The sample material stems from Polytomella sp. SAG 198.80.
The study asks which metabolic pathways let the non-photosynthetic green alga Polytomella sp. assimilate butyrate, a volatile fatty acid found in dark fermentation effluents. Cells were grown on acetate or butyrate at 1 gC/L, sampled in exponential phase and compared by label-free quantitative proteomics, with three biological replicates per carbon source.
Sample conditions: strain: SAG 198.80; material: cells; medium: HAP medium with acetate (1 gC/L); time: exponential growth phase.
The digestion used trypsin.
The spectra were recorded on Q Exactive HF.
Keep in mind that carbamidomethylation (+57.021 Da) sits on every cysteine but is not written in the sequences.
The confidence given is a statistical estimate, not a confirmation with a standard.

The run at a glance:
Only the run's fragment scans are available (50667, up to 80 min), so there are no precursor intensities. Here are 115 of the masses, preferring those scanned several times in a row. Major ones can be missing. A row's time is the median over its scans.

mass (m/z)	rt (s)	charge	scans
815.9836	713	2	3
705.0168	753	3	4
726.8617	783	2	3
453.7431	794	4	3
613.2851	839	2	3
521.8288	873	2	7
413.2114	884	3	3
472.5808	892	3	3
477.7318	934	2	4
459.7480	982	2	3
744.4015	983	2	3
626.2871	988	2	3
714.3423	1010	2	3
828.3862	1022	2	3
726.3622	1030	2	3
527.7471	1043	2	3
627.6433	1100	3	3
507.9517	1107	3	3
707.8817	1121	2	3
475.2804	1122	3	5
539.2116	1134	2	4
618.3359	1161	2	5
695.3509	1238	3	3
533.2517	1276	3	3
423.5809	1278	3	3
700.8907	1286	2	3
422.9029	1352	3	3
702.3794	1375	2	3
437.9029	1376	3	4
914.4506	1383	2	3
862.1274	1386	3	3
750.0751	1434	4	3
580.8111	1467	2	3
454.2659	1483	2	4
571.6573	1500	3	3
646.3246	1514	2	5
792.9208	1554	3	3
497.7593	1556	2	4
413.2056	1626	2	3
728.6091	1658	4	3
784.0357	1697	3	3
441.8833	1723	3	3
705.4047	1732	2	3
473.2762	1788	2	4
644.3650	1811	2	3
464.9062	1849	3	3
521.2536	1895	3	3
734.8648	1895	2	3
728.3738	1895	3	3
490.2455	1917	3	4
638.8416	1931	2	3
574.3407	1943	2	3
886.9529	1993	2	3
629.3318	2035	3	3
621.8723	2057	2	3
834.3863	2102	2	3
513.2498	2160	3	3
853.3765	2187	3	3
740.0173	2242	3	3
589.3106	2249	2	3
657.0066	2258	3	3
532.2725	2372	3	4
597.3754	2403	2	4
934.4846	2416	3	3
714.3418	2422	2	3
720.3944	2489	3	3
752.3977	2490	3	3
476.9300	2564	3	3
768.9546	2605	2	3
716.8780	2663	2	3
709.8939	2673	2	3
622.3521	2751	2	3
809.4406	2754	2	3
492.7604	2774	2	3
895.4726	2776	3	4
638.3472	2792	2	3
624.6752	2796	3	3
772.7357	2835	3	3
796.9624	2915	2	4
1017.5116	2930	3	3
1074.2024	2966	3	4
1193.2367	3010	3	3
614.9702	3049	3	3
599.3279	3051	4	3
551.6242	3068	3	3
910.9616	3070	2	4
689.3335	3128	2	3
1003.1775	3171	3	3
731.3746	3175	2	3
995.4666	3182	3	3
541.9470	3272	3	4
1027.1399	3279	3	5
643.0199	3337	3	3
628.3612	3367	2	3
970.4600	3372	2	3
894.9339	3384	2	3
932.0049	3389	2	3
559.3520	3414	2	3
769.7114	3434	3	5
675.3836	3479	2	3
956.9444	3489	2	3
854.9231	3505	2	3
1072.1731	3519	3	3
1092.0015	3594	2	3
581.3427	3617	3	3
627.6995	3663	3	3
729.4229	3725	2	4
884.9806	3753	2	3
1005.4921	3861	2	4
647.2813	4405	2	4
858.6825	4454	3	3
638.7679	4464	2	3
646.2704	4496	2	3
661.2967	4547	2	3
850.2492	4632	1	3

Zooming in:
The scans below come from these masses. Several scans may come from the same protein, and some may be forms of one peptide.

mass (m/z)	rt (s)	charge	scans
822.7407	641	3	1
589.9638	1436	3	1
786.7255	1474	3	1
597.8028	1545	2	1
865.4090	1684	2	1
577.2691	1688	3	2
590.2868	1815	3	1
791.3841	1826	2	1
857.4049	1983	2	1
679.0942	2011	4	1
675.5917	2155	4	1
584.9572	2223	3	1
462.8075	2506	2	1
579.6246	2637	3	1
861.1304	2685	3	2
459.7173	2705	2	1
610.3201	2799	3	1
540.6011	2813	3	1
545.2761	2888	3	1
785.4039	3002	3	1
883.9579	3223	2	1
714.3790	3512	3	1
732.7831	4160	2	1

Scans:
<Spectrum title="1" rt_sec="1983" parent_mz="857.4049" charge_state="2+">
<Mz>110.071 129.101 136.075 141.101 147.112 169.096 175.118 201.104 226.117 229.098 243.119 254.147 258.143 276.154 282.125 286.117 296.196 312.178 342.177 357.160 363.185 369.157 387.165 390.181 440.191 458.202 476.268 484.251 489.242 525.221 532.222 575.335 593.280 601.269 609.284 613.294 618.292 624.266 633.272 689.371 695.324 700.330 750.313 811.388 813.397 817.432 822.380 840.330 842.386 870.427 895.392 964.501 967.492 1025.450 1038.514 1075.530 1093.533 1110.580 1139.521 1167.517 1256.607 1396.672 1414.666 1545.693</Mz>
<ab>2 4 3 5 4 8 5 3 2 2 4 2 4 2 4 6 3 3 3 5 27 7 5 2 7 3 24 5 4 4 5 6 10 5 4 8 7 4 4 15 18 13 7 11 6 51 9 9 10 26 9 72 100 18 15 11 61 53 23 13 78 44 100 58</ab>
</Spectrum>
Leading candidate: APMGTYEFGANVISEK (confident)
Fragment assignments:
m/z 129.101: y1-H2O
m/z 136.075: immonium Y
m/z 141.101: a2
m/z 147.112: y1
m/z 169.096: b2
m/z 201.104: PM-CO internal
m/z 229.098: PM internal
m/z 258.143: y2-H2O
m/z 276.154: y2
m/z 282.125: b3-H2O
m/z 286.117: PMG internal
m/z 342.177: GANV internal
m/z 357.160: b4
m/z 363.185: y3
m/z 387.165: PMGT internal
m/z 440.191: b5-H2O
m/z 458.202: b5
m/z 476.268: y4
m/z 575.335: y5
m/z 689.371: y6
m/z 750.313: b7
m/z 817.432: y8
m/z 964.501: y9
m/z 1075.530: y10-H2O
m/z 1093.533: y10
m/z 1256.607: y11
m/z 1396.672: y13-H2O
m/z 1414.666: y13
m/z 1545.693: y14

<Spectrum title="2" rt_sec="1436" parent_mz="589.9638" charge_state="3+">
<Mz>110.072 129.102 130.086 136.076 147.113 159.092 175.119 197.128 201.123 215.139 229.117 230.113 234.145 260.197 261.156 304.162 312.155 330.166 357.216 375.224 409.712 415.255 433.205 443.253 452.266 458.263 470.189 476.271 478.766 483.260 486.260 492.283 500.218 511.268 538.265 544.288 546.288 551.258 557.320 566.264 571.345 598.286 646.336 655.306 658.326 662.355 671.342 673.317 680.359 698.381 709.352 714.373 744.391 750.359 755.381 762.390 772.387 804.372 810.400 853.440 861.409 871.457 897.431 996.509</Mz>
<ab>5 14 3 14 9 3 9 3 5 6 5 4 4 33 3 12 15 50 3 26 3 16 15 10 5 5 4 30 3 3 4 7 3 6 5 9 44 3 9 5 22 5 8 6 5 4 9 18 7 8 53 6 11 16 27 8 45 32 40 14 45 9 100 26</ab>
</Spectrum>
Leading candidate: GKVDTN(deam)GVVSTYLEER (probable)
Fragment assignments:
m/z 136.076: immonium Y
m/z 175.119: y1
m/z 304.162: y2
m/z 433.205: y3
m/z 483.260: b5-H2O
m/z 546.288: y4
m/z 598.286: b6-H2O
m/z 655.306: b7-H2O
m/z 673.317: b7
m/z 709.352: y5
m/z 744.391: a8
m/z 772.387: b8
m/z 810.400: y6
m/z 853.440: b9-H2O
m/z 871.457: b9
m/z 897.431: y7
m/z 996.509: y8

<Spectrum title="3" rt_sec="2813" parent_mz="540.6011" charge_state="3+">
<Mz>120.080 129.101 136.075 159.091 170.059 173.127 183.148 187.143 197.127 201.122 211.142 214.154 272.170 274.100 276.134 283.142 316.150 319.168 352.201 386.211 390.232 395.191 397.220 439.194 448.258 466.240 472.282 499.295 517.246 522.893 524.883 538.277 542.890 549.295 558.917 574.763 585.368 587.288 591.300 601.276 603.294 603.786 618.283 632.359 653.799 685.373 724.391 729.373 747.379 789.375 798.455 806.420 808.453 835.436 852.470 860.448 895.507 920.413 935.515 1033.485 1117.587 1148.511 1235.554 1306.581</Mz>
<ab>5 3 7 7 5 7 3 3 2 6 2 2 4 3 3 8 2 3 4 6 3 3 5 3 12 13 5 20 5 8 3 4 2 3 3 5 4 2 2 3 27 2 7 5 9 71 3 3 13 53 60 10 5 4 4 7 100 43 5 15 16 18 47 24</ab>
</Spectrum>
Leading candidate: ISLASDLMWHFGSR (confident)
Fragment assignments:
m/z 120.080: immonium F
m/z 159.091: immonium W
m/z 173.127: a2
m/z 201.122: b2
m/z 274.100: ASD internal
m/z 316.150: SDL internal
m/z 319.168: y3
m/z 395.191: y6++
m/z 466.240: y4
m/z 472.282: b5
m/z 517.246: y8++
m/z 574.763: y9++
m/z 587.288: b6
m/z 603.294: y5
m/z 618.283: y10++
m/z 653.799: y11++
m/z 789.375: y6
m/z 920.413: y7
m/z 1033.485: y8
m/z 1148.511: y9
m/z 1235.554: y10
m/z 1306.581: y11
Likely interfering peptide: WPLWLNPR (2+), giving y2 272.170, y3 386.211, b3 397.220, y4 499.295, y5 685.373, y6 798.455, y7 895.507

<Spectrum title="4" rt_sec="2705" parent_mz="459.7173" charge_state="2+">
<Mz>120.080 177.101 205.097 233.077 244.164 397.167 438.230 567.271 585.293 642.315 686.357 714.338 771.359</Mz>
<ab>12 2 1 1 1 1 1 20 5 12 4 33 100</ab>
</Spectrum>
Leading candidate: FGFGIVAGE plus a sodium ion in place of a proton (+21.982 Da), site not determined (probable)
Fragment assignments:
m/z 120.080: immonium F
m/z 177.101: a2
m/z 205.097: b2
m/z 397.167: y4
m/z 567.271: y6
m/z 714.338: y7
m/z 771.359: y8

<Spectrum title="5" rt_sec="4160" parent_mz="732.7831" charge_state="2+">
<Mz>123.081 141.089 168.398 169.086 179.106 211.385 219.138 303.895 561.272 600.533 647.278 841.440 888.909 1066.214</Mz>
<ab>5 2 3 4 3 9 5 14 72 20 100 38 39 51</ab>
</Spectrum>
Leading candidate: EEEEEEEAEGER (possible)
Fragment assignments:
m/z 561.272: y5

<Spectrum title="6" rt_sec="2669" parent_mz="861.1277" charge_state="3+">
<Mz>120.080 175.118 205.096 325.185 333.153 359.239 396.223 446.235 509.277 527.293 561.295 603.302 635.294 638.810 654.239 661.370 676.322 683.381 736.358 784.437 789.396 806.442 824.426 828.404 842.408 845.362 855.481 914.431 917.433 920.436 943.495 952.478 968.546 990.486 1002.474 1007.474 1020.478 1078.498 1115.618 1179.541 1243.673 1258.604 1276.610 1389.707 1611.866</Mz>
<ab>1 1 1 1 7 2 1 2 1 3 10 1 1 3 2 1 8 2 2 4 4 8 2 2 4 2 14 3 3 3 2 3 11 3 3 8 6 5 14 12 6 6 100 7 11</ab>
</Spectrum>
Leading candidate: APVQSVTASEPTGLQFLATRPPWK (probable)
Fragment assignments:
m/z 120.080: immonium F
m/z 396.223: b4
m/z 527.293: y4
m/z 683.381: b7
m/z 784.437: y6
m/z 806.442: y14++
m/z 824.426: b9-NH3
m/z 855.481: y7
m/z 952.478: b10-H2O
m/z 968.546: y8
m/z 1115.618: y9
m/z 1243.673: y10
m/z 1611.866: y14

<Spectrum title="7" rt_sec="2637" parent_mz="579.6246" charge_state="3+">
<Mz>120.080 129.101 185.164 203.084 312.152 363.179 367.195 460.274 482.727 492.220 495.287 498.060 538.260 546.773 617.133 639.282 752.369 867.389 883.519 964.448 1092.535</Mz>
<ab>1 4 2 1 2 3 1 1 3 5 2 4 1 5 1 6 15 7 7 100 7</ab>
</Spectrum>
Leading candidate: ESIMALKPDLFEGMR (confident)
Fragment assignments:
m/z 120.080: immonium F
m/z 203.084: MA internal
m/z 312.152: b3-H2O
m/z 363.179: y3
m/z 482.727: y8++
m/z 492.220: y4
m/z 538.260: y9-NH3++
m/z 546.773: y9++
m/z 639.282: y5
m/z 752.369: y6
m/z 867.389: y7
m/z 964.448: y8
m/z 1092.535: y9

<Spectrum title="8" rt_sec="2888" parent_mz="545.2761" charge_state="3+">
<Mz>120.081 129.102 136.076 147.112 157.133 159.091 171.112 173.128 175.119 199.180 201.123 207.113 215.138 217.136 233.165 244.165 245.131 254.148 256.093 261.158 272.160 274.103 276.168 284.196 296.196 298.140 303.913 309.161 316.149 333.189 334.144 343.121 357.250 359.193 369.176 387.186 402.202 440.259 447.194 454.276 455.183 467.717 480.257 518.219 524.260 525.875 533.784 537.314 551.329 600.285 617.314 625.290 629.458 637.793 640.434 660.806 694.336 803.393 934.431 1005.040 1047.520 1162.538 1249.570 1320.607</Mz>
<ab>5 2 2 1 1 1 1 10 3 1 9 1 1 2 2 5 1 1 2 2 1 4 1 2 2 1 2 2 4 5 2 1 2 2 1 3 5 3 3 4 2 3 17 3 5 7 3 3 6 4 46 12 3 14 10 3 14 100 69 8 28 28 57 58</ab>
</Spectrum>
Compared with scan 3, this peptide measures about 14.03 Da heavier. Recurring here: scan 3's b2. Shifted by that mass, divided by the ion's charge: scan 3's y3 to 333.189, y4 to 480.257, y5 to 617.314, y6 to 803.393, y6++ to 402.202.
Leading candidate: ISLASDLMWHFGSR(me) (likely)
Fragment assignments:
m/z 120.081: immonium F
m/z 159.091: immonium W
m/z 173.128: a2
m/z 201.123: b2
m/z 217.136: LM-CO internal
m/z 245.131: LM internal
m/z 254.148: SLA-H2O internal
m/z 256.093: ASD-H2O internal
m/z 272.160: SLA internal
m/z 274.103: ASD internal
m/z 276.168: y2
m/z 296.196: b3-H2O
m/z 298.140: SDL-H2O internal
m/z 309.161: y5++
m/z 316.149: SDL internal
m/z 333.189: y3
m/z 359.193: SLAS internal
m/z 387.186: LASD internal
m/z 402.202: y6++
m/z 455.183: MWH internal
m/z 467.717: y7++
m/z 480.257: y4
m/z 524.260: y8++
m/z 600.285: y5-NH3
m/z 617.314: y5
m/z 625.290: y10++
m/z 660.806: y11++
m/z 803.393: y6
m/z 934.431: y7
m/z 1047.520: y8
m/z 1162.538: y9
m/z 1249.570: y10
m/z 1320.607: y11

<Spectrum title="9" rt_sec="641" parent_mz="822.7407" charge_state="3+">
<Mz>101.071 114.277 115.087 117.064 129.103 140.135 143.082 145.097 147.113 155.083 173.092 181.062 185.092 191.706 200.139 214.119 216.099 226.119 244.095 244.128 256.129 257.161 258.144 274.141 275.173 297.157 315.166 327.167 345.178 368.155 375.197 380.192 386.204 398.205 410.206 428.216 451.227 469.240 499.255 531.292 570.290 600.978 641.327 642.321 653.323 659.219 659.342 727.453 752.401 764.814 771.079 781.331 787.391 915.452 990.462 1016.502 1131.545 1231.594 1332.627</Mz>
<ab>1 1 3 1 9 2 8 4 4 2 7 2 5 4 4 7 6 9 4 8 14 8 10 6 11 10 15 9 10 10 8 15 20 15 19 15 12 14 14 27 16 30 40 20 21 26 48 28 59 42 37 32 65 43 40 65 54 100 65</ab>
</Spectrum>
Leading candidate: AAATTATATATTTTTNTQQQQQQK (confident)
Fragment assignments:
m/z 101.071: immonium Q
m/z 115.087: a2
m/z 129.103: y1-H2O
m/z 143.082: b2
m/z 145.097: AT-CO internal
m/z 147.113: y1
m/z 155.083: AT-H2O internal
m/z 173.092: AT internal
m/z 214.119: b3
m/z 216.099: TN internal
m/z 226.119: AAT-H2O internal
m/z 244.128: AAT internal
m/z 256.129: ATT-H2O internal
m/z 257.161: y2-H2O
m/z 258.144: y2-NH3
m/z 274.141: ATT internal
m/z 275.173: y2
m/z 297.157: b4-H2O
m/z 315.166: b4
m/z 345.178: AATT internal
m/z 386.204: y3-NH3
m/z 398.205: b5-H2O
m/z 469.240: b6-H2O
m/z 531.292: y4
m/z 570.290: b7-H2O
m/z 641.327: b8-H2O
m/z 642.321: y5-NH3
m/z 659.342: b8
m/z 787.391: y6
m/z 915.452: y7
m/z 1016.502: y8
m/z 1231.594: y10
m/z 1332.627: y11

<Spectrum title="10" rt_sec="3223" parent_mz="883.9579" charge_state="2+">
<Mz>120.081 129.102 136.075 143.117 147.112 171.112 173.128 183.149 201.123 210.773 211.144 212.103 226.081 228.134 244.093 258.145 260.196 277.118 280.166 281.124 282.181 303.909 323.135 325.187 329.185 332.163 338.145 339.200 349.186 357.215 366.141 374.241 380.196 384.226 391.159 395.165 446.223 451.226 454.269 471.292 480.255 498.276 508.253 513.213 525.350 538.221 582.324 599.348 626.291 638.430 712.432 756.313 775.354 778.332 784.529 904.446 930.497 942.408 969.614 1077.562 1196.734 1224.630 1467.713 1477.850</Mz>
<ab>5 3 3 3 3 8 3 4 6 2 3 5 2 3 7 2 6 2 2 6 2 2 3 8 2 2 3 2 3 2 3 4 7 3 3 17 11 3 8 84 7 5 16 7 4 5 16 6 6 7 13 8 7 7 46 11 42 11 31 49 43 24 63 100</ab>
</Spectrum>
Leading candidate: LSVGGEFFW(diox)LQPNLK (probable)
Fragment assignments:
m/z 120.081: immonium F
m/z 129.102: y1-H2O
m/z 147.112: y1
m/z 173.128: a2
m/z 201.123: b2
m/z 212.103: PN internal
m/z 226.081: GGE-H2O internal
m/z 228.134: NL internal
m/z 244.093: GGE internal
m/z 260.196: y2
m/z 277.118: EF internal
m/z 282.181: b3-H2O
m/z 325.187: PNL internal
m/z 339.200: b4-H2O
m/z 357.215: b4
m/z 366.141: FW(diox) internal
m/z 374.241: y3
m/z 391.159: GGEF internal
m/z 454.269: y4-NH3
m/z 471.292: y4
m/z 513.213: FFW(diox) internal
m/z 582.324: y5-NH3
m/z 599.348: y5
m/z 626.291: FFW(diox)L internal
m/z 712.432: y6
m/z 930.497: y7
m/z 1077.562: y8
m/z 1224.630: y9
m/z 1467.713: y12

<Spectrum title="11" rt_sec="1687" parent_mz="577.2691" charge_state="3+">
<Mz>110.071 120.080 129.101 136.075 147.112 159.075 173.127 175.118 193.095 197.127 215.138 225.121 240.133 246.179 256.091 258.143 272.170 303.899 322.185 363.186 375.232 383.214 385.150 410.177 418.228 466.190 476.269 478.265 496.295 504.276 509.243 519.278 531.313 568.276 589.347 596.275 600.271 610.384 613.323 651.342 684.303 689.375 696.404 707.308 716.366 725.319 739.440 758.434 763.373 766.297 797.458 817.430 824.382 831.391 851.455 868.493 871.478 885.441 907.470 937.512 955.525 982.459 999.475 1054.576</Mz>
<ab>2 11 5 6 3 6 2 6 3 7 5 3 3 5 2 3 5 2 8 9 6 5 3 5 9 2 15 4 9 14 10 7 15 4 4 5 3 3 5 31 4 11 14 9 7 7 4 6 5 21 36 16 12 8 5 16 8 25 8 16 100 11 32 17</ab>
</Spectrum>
Compared with scan 1, this peptide measures about 15.99 Da heavier. Recurring here: scan 1's y1, y3, y4, y6 and y8. Shifted by that mass: that scan's b7 to 766.297.
Leading candidate: APM(ox)GTYEFGANVISEK (probable)
Fragment assignments:
m/z 120.080: immonium F
m/z 129.101: y1-H2O
m/z 136.075: immonium Y
m/z 147.112: y1
m/z 258.143: y2-H2O
m/z 363.186: y3
m/z 476.269: y4
m/z 689.375: y6
m/z 766.297: b7
m/z 817.430: y8

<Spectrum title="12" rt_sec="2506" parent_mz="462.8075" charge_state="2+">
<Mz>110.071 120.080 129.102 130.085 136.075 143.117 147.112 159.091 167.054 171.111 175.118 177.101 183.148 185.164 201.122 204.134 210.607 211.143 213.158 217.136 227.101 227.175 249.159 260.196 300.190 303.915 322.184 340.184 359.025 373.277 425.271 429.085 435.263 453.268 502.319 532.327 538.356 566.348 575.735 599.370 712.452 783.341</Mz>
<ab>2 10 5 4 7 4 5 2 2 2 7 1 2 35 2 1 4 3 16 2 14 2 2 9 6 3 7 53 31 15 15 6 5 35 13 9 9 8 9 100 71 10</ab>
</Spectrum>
Leading candidate: LVLPEILK (confident)
Fragment assignments:
m/z 129.102: y1-H2O
m/z 130.085: y1-NH3
m/z 147.112: y1
m/z 183.148: LP-CO internal
m/z 185.164: a2
m/z 211.143: LP internal
m/z 213.158: b2
m/z 227.101: PE internal
m/z 227.175: IL internal
m/z 260.196: y2
m/z 300.190: y5++
m/z 340.184: LPE internal
m/z 373.277: y3
m/z 453.268: LPEI internal
m/z 502.319: y4
m/z 599.370: y5
m/z 712.452: y6

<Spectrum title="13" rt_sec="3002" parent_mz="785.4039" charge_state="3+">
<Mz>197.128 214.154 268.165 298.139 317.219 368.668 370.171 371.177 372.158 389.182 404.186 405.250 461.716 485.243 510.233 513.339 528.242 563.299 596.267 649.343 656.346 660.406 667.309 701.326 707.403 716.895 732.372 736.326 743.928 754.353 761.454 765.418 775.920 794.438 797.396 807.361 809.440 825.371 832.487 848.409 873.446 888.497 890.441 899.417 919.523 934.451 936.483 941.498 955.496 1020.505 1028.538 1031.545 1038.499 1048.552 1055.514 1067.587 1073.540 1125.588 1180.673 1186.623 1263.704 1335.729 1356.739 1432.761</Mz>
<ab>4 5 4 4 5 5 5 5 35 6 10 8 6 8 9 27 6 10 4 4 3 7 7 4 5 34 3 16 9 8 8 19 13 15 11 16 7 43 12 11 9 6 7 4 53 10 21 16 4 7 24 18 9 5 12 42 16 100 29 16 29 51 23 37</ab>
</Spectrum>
Leading candidate: PEAPSGGASAPPPLPSFSFAASALK (probable)
Fragment assignments:
m/z 298.139: b3
m/z 370.171: PSGGA internal
m/z 405.250: PPPL internal
m/z 563.299: y11++
m/z 596.267: b7
m/z 667.309: b8
m/z 707.403: y7
m/z 716.895: y14++
m/z 736.326: b9-H2O
m/z 765.418: y15++
m/z 794.438: y8
m/z 807.361: b10-H2O
m/z 825.371: b10
m/z 941.498: y9
m/z 1028.538: y10
m/z 1125.588: y11
m/z 1335.729: y13

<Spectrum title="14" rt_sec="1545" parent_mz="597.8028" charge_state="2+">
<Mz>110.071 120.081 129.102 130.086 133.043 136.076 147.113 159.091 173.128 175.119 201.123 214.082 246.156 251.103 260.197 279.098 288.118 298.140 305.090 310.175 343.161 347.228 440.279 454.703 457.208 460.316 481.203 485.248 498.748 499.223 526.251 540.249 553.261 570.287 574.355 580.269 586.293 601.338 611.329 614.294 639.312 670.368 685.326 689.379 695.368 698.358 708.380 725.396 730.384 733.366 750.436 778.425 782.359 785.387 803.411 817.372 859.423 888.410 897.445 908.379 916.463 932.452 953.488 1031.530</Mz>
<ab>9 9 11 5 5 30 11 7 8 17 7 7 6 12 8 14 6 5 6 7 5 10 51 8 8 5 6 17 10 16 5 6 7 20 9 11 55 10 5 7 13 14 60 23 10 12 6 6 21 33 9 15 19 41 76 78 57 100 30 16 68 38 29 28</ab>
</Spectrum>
Leading candidate: YDLNDNLSLK (confident)
Fragment assignments:
m/z 129.102: y1-H2O
m/z 130.086: y1-NH3
m/z 136.076: immonium Y
m/z 147.113: y1
m/z 251.103: a2
m/z 260.197: y2
m/z 279.098: b2
m/z 347.228: y3
m/z 460.316: y4
m/z 574.355: y5
m/z 689.379: y6
m/z 1031.530: y9

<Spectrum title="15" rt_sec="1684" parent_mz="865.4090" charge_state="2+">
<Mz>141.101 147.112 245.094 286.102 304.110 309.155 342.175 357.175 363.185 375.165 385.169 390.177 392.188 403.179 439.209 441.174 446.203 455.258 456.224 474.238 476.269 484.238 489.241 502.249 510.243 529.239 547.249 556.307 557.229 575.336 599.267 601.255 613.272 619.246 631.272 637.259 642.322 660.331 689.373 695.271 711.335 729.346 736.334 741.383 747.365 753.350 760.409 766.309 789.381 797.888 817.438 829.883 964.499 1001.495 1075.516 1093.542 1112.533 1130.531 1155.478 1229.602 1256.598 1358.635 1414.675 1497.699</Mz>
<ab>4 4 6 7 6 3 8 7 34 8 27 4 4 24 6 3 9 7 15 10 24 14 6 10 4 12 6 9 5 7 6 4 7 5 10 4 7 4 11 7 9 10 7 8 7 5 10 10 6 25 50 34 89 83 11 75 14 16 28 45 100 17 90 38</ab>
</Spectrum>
Same neutral mass as scan 11, at another charge and at about the same time. Recurring here: that scan's b7, y1, y3, y4, y6 and y8.
Leading candidate: APM(ox)GTYEFGANVISEK (confident)
Fragment assignments:
m/z 141.101: a2
m/z 147.112: y1
m/z 245.094: PM(ox) internal
m/z 309.155: b4-CH4SO
m/z 342.175: GANV internal
m/z 363.185: y3
m/z 390.177: FGAN internal
m/z 474.238: y9-NH3++
m/z 476.269: y4
m/z 575.336: y5
m/z 619.246: b6-H2O
m/z 637.259: b6
m/z 689.373: y6
m/z 760.409: y7
m/z 766.309: b7
m/z 797.888: y15-CH4SO++
m/z 817.438: y8
m/z 829.883: y15++
m/z 964.499: y9
m/z 1075.516: y10-H2O
m/z 1093.542: y10
m/z 1155.478: b11
m/z 1256.598: y11
m/z 1414.675: y13

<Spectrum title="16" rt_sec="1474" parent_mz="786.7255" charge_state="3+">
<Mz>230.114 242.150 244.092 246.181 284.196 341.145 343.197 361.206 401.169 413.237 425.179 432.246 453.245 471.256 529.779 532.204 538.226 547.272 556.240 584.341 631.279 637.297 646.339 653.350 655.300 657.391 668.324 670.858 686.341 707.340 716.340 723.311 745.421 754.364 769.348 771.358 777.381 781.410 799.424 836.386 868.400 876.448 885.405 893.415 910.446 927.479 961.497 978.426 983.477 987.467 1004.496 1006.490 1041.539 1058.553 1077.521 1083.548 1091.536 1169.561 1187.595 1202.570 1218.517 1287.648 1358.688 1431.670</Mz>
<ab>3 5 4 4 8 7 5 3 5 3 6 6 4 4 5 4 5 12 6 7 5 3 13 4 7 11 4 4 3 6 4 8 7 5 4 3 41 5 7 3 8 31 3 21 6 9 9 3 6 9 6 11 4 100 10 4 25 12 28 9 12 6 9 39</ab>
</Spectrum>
Leading candidate: LQTQLSQQPDQSQVMVDADVK (confident)
Fragment assignments:
m/z 230.114: QT internal
m/z 242.150: b2
m/z 244.092: DQ internal
m/z 246.181: y2
m/z 341.145: QPD internal
m/z 343.197: b3
m/z 361.206: y3
m/z 401.169: VDAD internal
m/z 432.246: y4
m/z 453.245: b4-H2O
m/z 471.256: b4
m/z 547.272: y5
m/z 584.341: b5
m/z 646.339: y6
m/z 655.300: PDQSQV internal
m/z 707.340: y13-H2O++
m/z 716.340: y13++
m/z 771.358: y14-H2O++
m/z 777.381: y7
m/z 781.410: b7-H2O
m/z 799.424: b7
m/z 876.448: y8
m/z 927.479: b8
m/z 1004.496: y9
m/z 1091.536: y10
m/z 1202.570: y11-NH3
m/z 1431.670: y13

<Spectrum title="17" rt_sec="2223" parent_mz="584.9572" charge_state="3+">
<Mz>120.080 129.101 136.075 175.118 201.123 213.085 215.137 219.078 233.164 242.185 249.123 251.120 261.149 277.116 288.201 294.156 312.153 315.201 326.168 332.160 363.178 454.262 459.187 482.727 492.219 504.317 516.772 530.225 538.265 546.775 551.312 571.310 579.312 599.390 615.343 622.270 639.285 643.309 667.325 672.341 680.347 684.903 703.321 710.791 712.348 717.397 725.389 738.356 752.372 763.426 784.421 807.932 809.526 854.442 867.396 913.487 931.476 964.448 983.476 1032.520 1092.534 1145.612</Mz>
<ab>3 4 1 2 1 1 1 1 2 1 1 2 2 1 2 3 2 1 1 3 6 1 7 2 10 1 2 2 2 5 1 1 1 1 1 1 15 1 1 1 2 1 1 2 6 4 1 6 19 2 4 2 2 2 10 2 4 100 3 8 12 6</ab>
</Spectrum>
Against scan 7, the neutral mass is about 16.00 Da heavier. Recurring here: scan 7's y4, y5, y6, y7, y8, y8++, y9 and y9++.
Leading candidate: ESIM(ox)ALKPDLFEGMR (confident)
Fragment assignments:
m/z 120.080: immonium F
m/z 175.118: y1
m/z 201.123: SI internal
m/z 213.085: PD internal
m/z 219.078: M(ox)A internal
m/z 242.185: LK internal
m/z 249.123: FE-CO internal
m/z 277.116: FE internal
m/z 312.153: b3-H2O
m/z 326.168: PDL internal
m/z 332.160: IM(ox)A internal
m/z 363.178: y3
m/z 454.262: LKPD internal
m/z 459.187: b4-H2O
m/z 482.727: y8++
m/z 492.219: y4
m/z 530.225: b5-H2O
m/z 538.265: y9-NH3++
m/z 546.775: y9++
m/z 639.285: y5
m/z 643.309: b6-H2O
m/z 712.348: y12++
m/z 752.372: y6
m/z 867.396: y7
m/z 964.448: y8
m/z 983.476: b9-H2O
m/z 1092.534: y9

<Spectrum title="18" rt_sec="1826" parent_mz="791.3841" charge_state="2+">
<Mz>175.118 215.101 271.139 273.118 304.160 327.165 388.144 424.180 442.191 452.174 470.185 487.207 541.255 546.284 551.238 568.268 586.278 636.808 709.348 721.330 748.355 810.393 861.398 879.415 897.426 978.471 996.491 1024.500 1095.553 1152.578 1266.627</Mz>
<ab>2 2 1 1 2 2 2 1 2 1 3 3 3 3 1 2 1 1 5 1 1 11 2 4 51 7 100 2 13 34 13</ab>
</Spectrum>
Against scan 2, this peptide measures about 186.12 Da lighter. Recurring here: scan 2's y1, y2, y4, y5, y6, y7 and y8. Shifted by that mass: that scan's b7 to 487.207 (b5 here), b8 to 586.278 (b6 here).
Leading candidate: VDTNGVVSTYLEER (confident)
Fragment assignments:
m/z 175.118: y1
m/z 215.101: b2
m/z 271.139: NGV internal
m/z 273.118: TNG internal
m/z 304.160: y2
m/z 388.144: DTNG internal
m/z 470.185: b5-NH3
m/z 487.207: b5
m/z 546.284: y4
m/z 568.268: b6-H2O
m/z 586.278: b6
m/z 709.348: y5
m/z 810.393: y6
m/z 879.415: y7-H2O
m/z 897.426: y7
m/z 978.471: y8-H2O
m/z 996.491: y8
m/z 1095.553: y9
m/z 1152.578: y10
m/z 1266.627: y11

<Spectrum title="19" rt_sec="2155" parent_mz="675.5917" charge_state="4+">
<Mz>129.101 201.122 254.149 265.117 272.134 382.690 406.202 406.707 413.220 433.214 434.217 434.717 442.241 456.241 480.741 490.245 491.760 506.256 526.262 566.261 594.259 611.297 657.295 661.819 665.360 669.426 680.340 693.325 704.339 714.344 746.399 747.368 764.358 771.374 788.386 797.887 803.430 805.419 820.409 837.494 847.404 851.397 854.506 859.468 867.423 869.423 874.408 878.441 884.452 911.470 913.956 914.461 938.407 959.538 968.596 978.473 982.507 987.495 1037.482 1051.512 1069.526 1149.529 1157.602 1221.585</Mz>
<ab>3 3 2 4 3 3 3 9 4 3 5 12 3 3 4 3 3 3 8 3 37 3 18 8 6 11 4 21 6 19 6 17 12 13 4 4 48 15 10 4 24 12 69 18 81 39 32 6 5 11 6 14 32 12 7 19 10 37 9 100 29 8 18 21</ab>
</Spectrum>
Leading candidate: HVDAGNVATLQVATTGILSM(ox)QYTHR (probable)
Fragment assignments:
m/z 382.690: b8++
m/z 413.220: y3
m/z 433.214: b9++
m/z 480.741: b10-H2O++
m/z 526.262: y8++
m/z 566.261: a6
m/z 594.259: b6
m/z 611.297: y10++
m/z 661.819: y11++
m/z 680.340: b14-H2O++
m/z 693.325: b7
m/z 704.339: y5
m/z 764.358: b8
m/z 788.386: y14-H2O++
m/z 847.404: b9-H2O
m/z 851.397: y6
m/z 874.408: y7-CH4SO
m/z 938.407: y7
m/z 978.473: b10
m/z 987.495: y8-CH4SO
m/z 1051.512: y8
m/z 1157.602: y10-CH4SO
m/z 1221.585: y10

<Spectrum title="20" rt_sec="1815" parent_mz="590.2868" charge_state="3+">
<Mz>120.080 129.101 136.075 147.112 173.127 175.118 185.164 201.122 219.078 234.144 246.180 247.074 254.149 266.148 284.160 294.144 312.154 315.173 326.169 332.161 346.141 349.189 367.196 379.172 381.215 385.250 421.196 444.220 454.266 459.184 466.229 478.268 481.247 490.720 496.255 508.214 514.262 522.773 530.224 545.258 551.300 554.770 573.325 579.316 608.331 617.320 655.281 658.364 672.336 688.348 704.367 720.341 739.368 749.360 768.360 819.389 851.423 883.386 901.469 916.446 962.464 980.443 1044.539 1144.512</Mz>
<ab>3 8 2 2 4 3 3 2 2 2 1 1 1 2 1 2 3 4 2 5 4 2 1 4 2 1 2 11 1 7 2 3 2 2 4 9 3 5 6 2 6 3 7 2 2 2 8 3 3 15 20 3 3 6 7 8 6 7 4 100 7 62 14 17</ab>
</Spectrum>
Relative to scan 17, the neutral mass is about 15.99 Da heavier. The peaks in common include that scan's y1. Moved by the same mass: that scan's y3 to 379.172, y4 to 508.214, y5 to 655.281, y6 to 768.360, y7 to 883.386.
Leading candidate: ESIM(ox)ALKPDLFEGM(ox)R (confident)
Fragment assignments:
m/z 120.080: immonium F
m/z 175.118: y1
m/z 312.154: b3-H2O
m/z 315.173: y3-CH4SO
m/z 326.169: PDL internal
m/z 332.161: IM(ox)A internal
m/z 379.172: y3
m/z 459.184: b4-H2O
m/z 490.720: y8++
m/z 508.214: y4
m/z 522.773: y9-CH4SO++
m/z 530.224: b5-H2O
m/z 554.770: y9++
m/z 655.281: y5
m/z 688.348: y12-CH4SO++
m/z 704.367: y6-CH4SO
m/z 720.341: y12++
m/z 768.360: y6
m/z 819.389: y7-CH4SO
m/z 883.386: y7
m/z 916.446: y8-CH4SO
m/z 980.443: y8
m/z 1044.539: y9-CH4SO

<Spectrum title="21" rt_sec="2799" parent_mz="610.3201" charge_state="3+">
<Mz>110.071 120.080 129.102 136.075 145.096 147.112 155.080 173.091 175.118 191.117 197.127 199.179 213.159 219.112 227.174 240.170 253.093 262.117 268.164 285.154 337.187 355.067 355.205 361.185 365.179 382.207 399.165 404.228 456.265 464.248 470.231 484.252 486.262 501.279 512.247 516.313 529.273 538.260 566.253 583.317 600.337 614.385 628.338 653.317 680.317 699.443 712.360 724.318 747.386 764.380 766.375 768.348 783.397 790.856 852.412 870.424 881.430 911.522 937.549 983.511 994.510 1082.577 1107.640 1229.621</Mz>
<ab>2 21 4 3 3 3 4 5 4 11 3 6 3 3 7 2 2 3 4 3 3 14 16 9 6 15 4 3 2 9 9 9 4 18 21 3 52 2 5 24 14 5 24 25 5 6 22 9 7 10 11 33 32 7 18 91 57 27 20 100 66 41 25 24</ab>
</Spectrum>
Leading candidate: FAPGINFVLSAELDHAK (confident)
Fragment assignments:
m/z 110.071: immonium H
m/z 120.080: immonium F
m/z 129.102: y1-H2O
m/z 147.112: y1
m/z 155.080: PG internal
m/z 191.117: a2
m/z 213.159: VL internal
m/z 219.112: b2
m/z 253.093: DH internal
m/z 262.117: NF internal
m/z 268.164: PGI internal
m/z 285.154: GIN internal
m/z 355.205: y3
m/z 361.185: NFV internal
m/z 382.207: PGIN internal
m/z 470.231: y4
m/z 486.262: b5
m/z 529.273: PGINF internal
m/z 583.317: y5
m/z 628.338: PGINFV internal
m/z 712.360: y6
m/z 747.386: b7
m/z 766.375: y7-NH3
m/z 783.397: y7
m/z 852.412: y8-H2O
m/z 870.424: y8
m/z 983.511: y9
m/z 1082.577: y10
m/z 1229.621: b12-NH3
Likely interfering peptide: ILILDEFTTR (2+), giving y1 175.118, b2 227.174, y5 653.317, y6 768.348, y7 881.430, y8 994.510

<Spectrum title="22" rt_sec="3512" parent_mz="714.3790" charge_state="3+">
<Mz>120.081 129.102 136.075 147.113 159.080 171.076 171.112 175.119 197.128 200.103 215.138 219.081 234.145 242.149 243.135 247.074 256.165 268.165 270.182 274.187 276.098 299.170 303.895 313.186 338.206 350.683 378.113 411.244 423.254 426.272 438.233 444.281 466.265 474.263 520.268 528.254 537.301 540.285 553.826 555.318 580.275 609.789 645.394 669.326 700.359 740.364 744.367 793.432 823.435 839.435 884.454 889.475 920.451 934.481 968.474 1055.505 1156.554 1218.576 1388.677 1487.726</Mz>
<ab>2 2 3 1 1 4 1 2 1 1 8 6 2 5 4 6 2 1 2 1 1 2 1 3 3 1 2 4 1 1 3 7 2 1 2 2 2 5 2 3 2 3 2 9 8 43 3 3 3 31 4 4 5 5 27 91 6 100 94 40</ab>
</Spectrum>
Leading candidate: EILQAVVGLYSEVAEEHVR (confident)
Fragment assignments:
m/z 136.075: immonium Y
m/z 171.112: AV internal
m/z 175.119: y1
m/z 200.103: QA internal
m/z 215.138: a2
m/z 242.149: LQ internal
m/z 243.135: b2
m/z 256.165: VVG internal
m/z 270.182: AVV internal
m/z 274.187: y2
m/z 299.170: QAV internal
m/z 313.186: LQA internal
m/z 338.206: b3-H2O
m/z 411.244: y3
m/z 426.272: ILQA internal
m/z 466.265: b4-H2O
m/z 528.254: y9++
m/z 537.301: b5-H2O
m/z 540.285: y4
m/z 555.318: b5
m/z 609.789: y10++
m/z 669.326: y5
m/z 740.364: y6
m/z 744.367: y13++
m/z 793.432: b8-NH3
m/z 839.435: y7
m/z 884.454: y16-H2O++
m/z 934.481: b17++
m/z 968.474: y8
m/z 1055.505: y9
m/z 1218.576: y10
m/z 1388.677: y12
m/z 1487.726: y13

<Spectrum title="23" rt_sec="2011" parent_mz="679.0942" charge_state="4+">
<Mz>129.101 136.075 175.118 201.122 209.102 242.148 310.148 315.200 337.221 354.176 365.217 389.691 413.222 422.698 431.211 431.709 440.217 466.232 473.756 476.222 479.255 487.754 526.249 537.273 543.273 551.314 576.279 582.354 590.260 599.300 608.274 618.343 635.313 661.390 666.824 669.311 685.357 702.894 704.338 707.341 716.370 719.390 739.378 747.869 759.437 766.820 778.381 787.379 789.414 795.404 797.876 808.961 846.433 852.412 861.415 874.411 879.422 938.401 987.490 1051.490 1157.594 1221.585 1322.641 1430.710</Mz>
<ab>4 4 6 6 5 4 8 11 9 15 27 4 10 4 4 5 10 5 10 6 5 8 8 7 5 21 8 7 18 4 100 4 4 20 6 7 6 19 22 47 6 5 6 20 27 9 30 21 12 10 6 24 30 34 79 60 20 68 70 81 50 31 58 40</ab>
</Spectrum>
Leading candidate: unknown

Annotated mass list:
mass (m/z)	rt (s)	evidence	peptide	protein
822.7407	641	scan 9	AAATTATATATTTTTNTQQQQQQK	TOG domain-containing protein (A0A7S0US41)
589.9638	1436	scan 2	GKVDTN(deam)GVVSTYLEER	Mitochondrial import receptor subunit TOM40 (A0A7S0V429)
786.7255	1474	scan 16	LQTQLSQQPDQSQVMVDADVK	Mitochondrial import receptor subunit TOM40 (A0A7S0V429)
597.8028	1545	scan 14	YDLNDNLSLK	Mitochondrial import receptor subunit TOM40 (A0A7S0V429)
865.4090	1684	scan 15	APM(ox)GTYEFGANVISEK	Mitochondrial import receptor subunit TOM40 (A0A7S0V429)
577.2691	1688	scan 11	APM(ox)GTYEFGANVISEK	Mitochondrial import receptor subunit TOM40 (A0A7S0V429)
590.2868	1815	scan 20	ESIM(ox)ALKPDLFEGM(ox)R	Mitochondrial import receptor subunit TOM40 (A0A7S0V429)
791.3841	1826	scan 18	VDTNGVVSTYLEER	Mitochondrial import receptor subunit TOM40 (A0A7S0V429)
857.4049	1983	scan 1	APMGTYEFGANVISEK	Mitochondrial import receptor subunit TOM40 (A0A7S0V429)
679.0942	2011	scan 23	unknown	-
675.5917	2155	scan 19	HVDAGNVATLQVATTGILSM(ox)QYTHR	Mitochondrial import receptor subunit TOM40 (A0A7S0V429)
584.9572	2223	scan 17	ESIM(ox)ALKPDLFEGMR	Mitochondrial import receptor subunit TOM40 (A0A7S0V429)
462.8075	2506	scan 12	LVLPEILK	TOG domain-containing protein (A0A7S0US41)
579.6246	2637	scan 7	ESIMALKPDLFEGMR	Mitochondrial import receptor subunit TOM40 (A0A7S0V429)
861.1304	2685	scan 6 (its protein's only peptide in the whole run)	APVQSVTASEPTGLQFLATRPPWK	C2H2-type domain-containing protein (A0A7S0YHV6) (rests on one peptide)
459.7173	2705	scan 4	FGFGIVAGE + a sodium ion in place of a proton (+21.982 Da) (site open)	Mitochondrial import receptor subunit TOM40 (A0A7S0V429)
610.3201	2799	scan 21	FAPGINFVLSAELDHAK	Mitochondrial import receptor subunit TOM40 (A0A7S0V429)
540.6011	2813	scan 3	ISLASDLMWHFGSR	Mitochondrial import receptor subunit TOM40 (A0A7S0V429)
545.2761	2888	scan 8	ISLASDLMWHFGSR(me) (uncertain)	Mitochondrial import receptor subunit TOM40 (A0A7S0V429), if the peptide is right
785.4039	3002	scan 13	PEAPSGGASAPPPLPSFSFAASALK	Mitochondrial import receptor subunit TOM40 (A0A7S0V429)
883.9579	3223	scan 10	LSVGGEFFW(diox)LQPNLK	Mitochondrial import receptor subunit TOM40 (A0A7S0V429)
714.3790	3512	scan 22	EILQAVVGLYSEVAEEHVR	TOG domain-containing protein (A0A7S0US41)
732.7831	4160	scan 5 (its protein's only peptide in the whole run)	EEEEEEEAEGER (only a guess)	Uncharacterized protein (A0A7S0UJ78), if the peptide is right (rests on one peptide)

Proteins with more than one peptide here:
- Scans 1, 2, 3, 4, 7, 10, 11, 13, 14, 15, 16, 17, 18, 19, 20 and 21: 12 peptides of Mitochondrial import receptor subunit TOM40 (PPAR00522_LOCUS12529, A0A7S0V429, Polytomella parva). These scans cover residues 2-26, 50-64, 98-113, 132-162, 190-204, 213-237, 242-255, 274-306 and 311-319 of its 319 residues. Scan 8 may belong here too.
- Scans 9, 12 and 22: 3 peptides of TOG domain-containing protein (PPAR00522_LOCUS4148, A0A7S0US41, Polytomella parva). These scans cover residues 13-31, 163-186 and 385-392 of its 629 residues.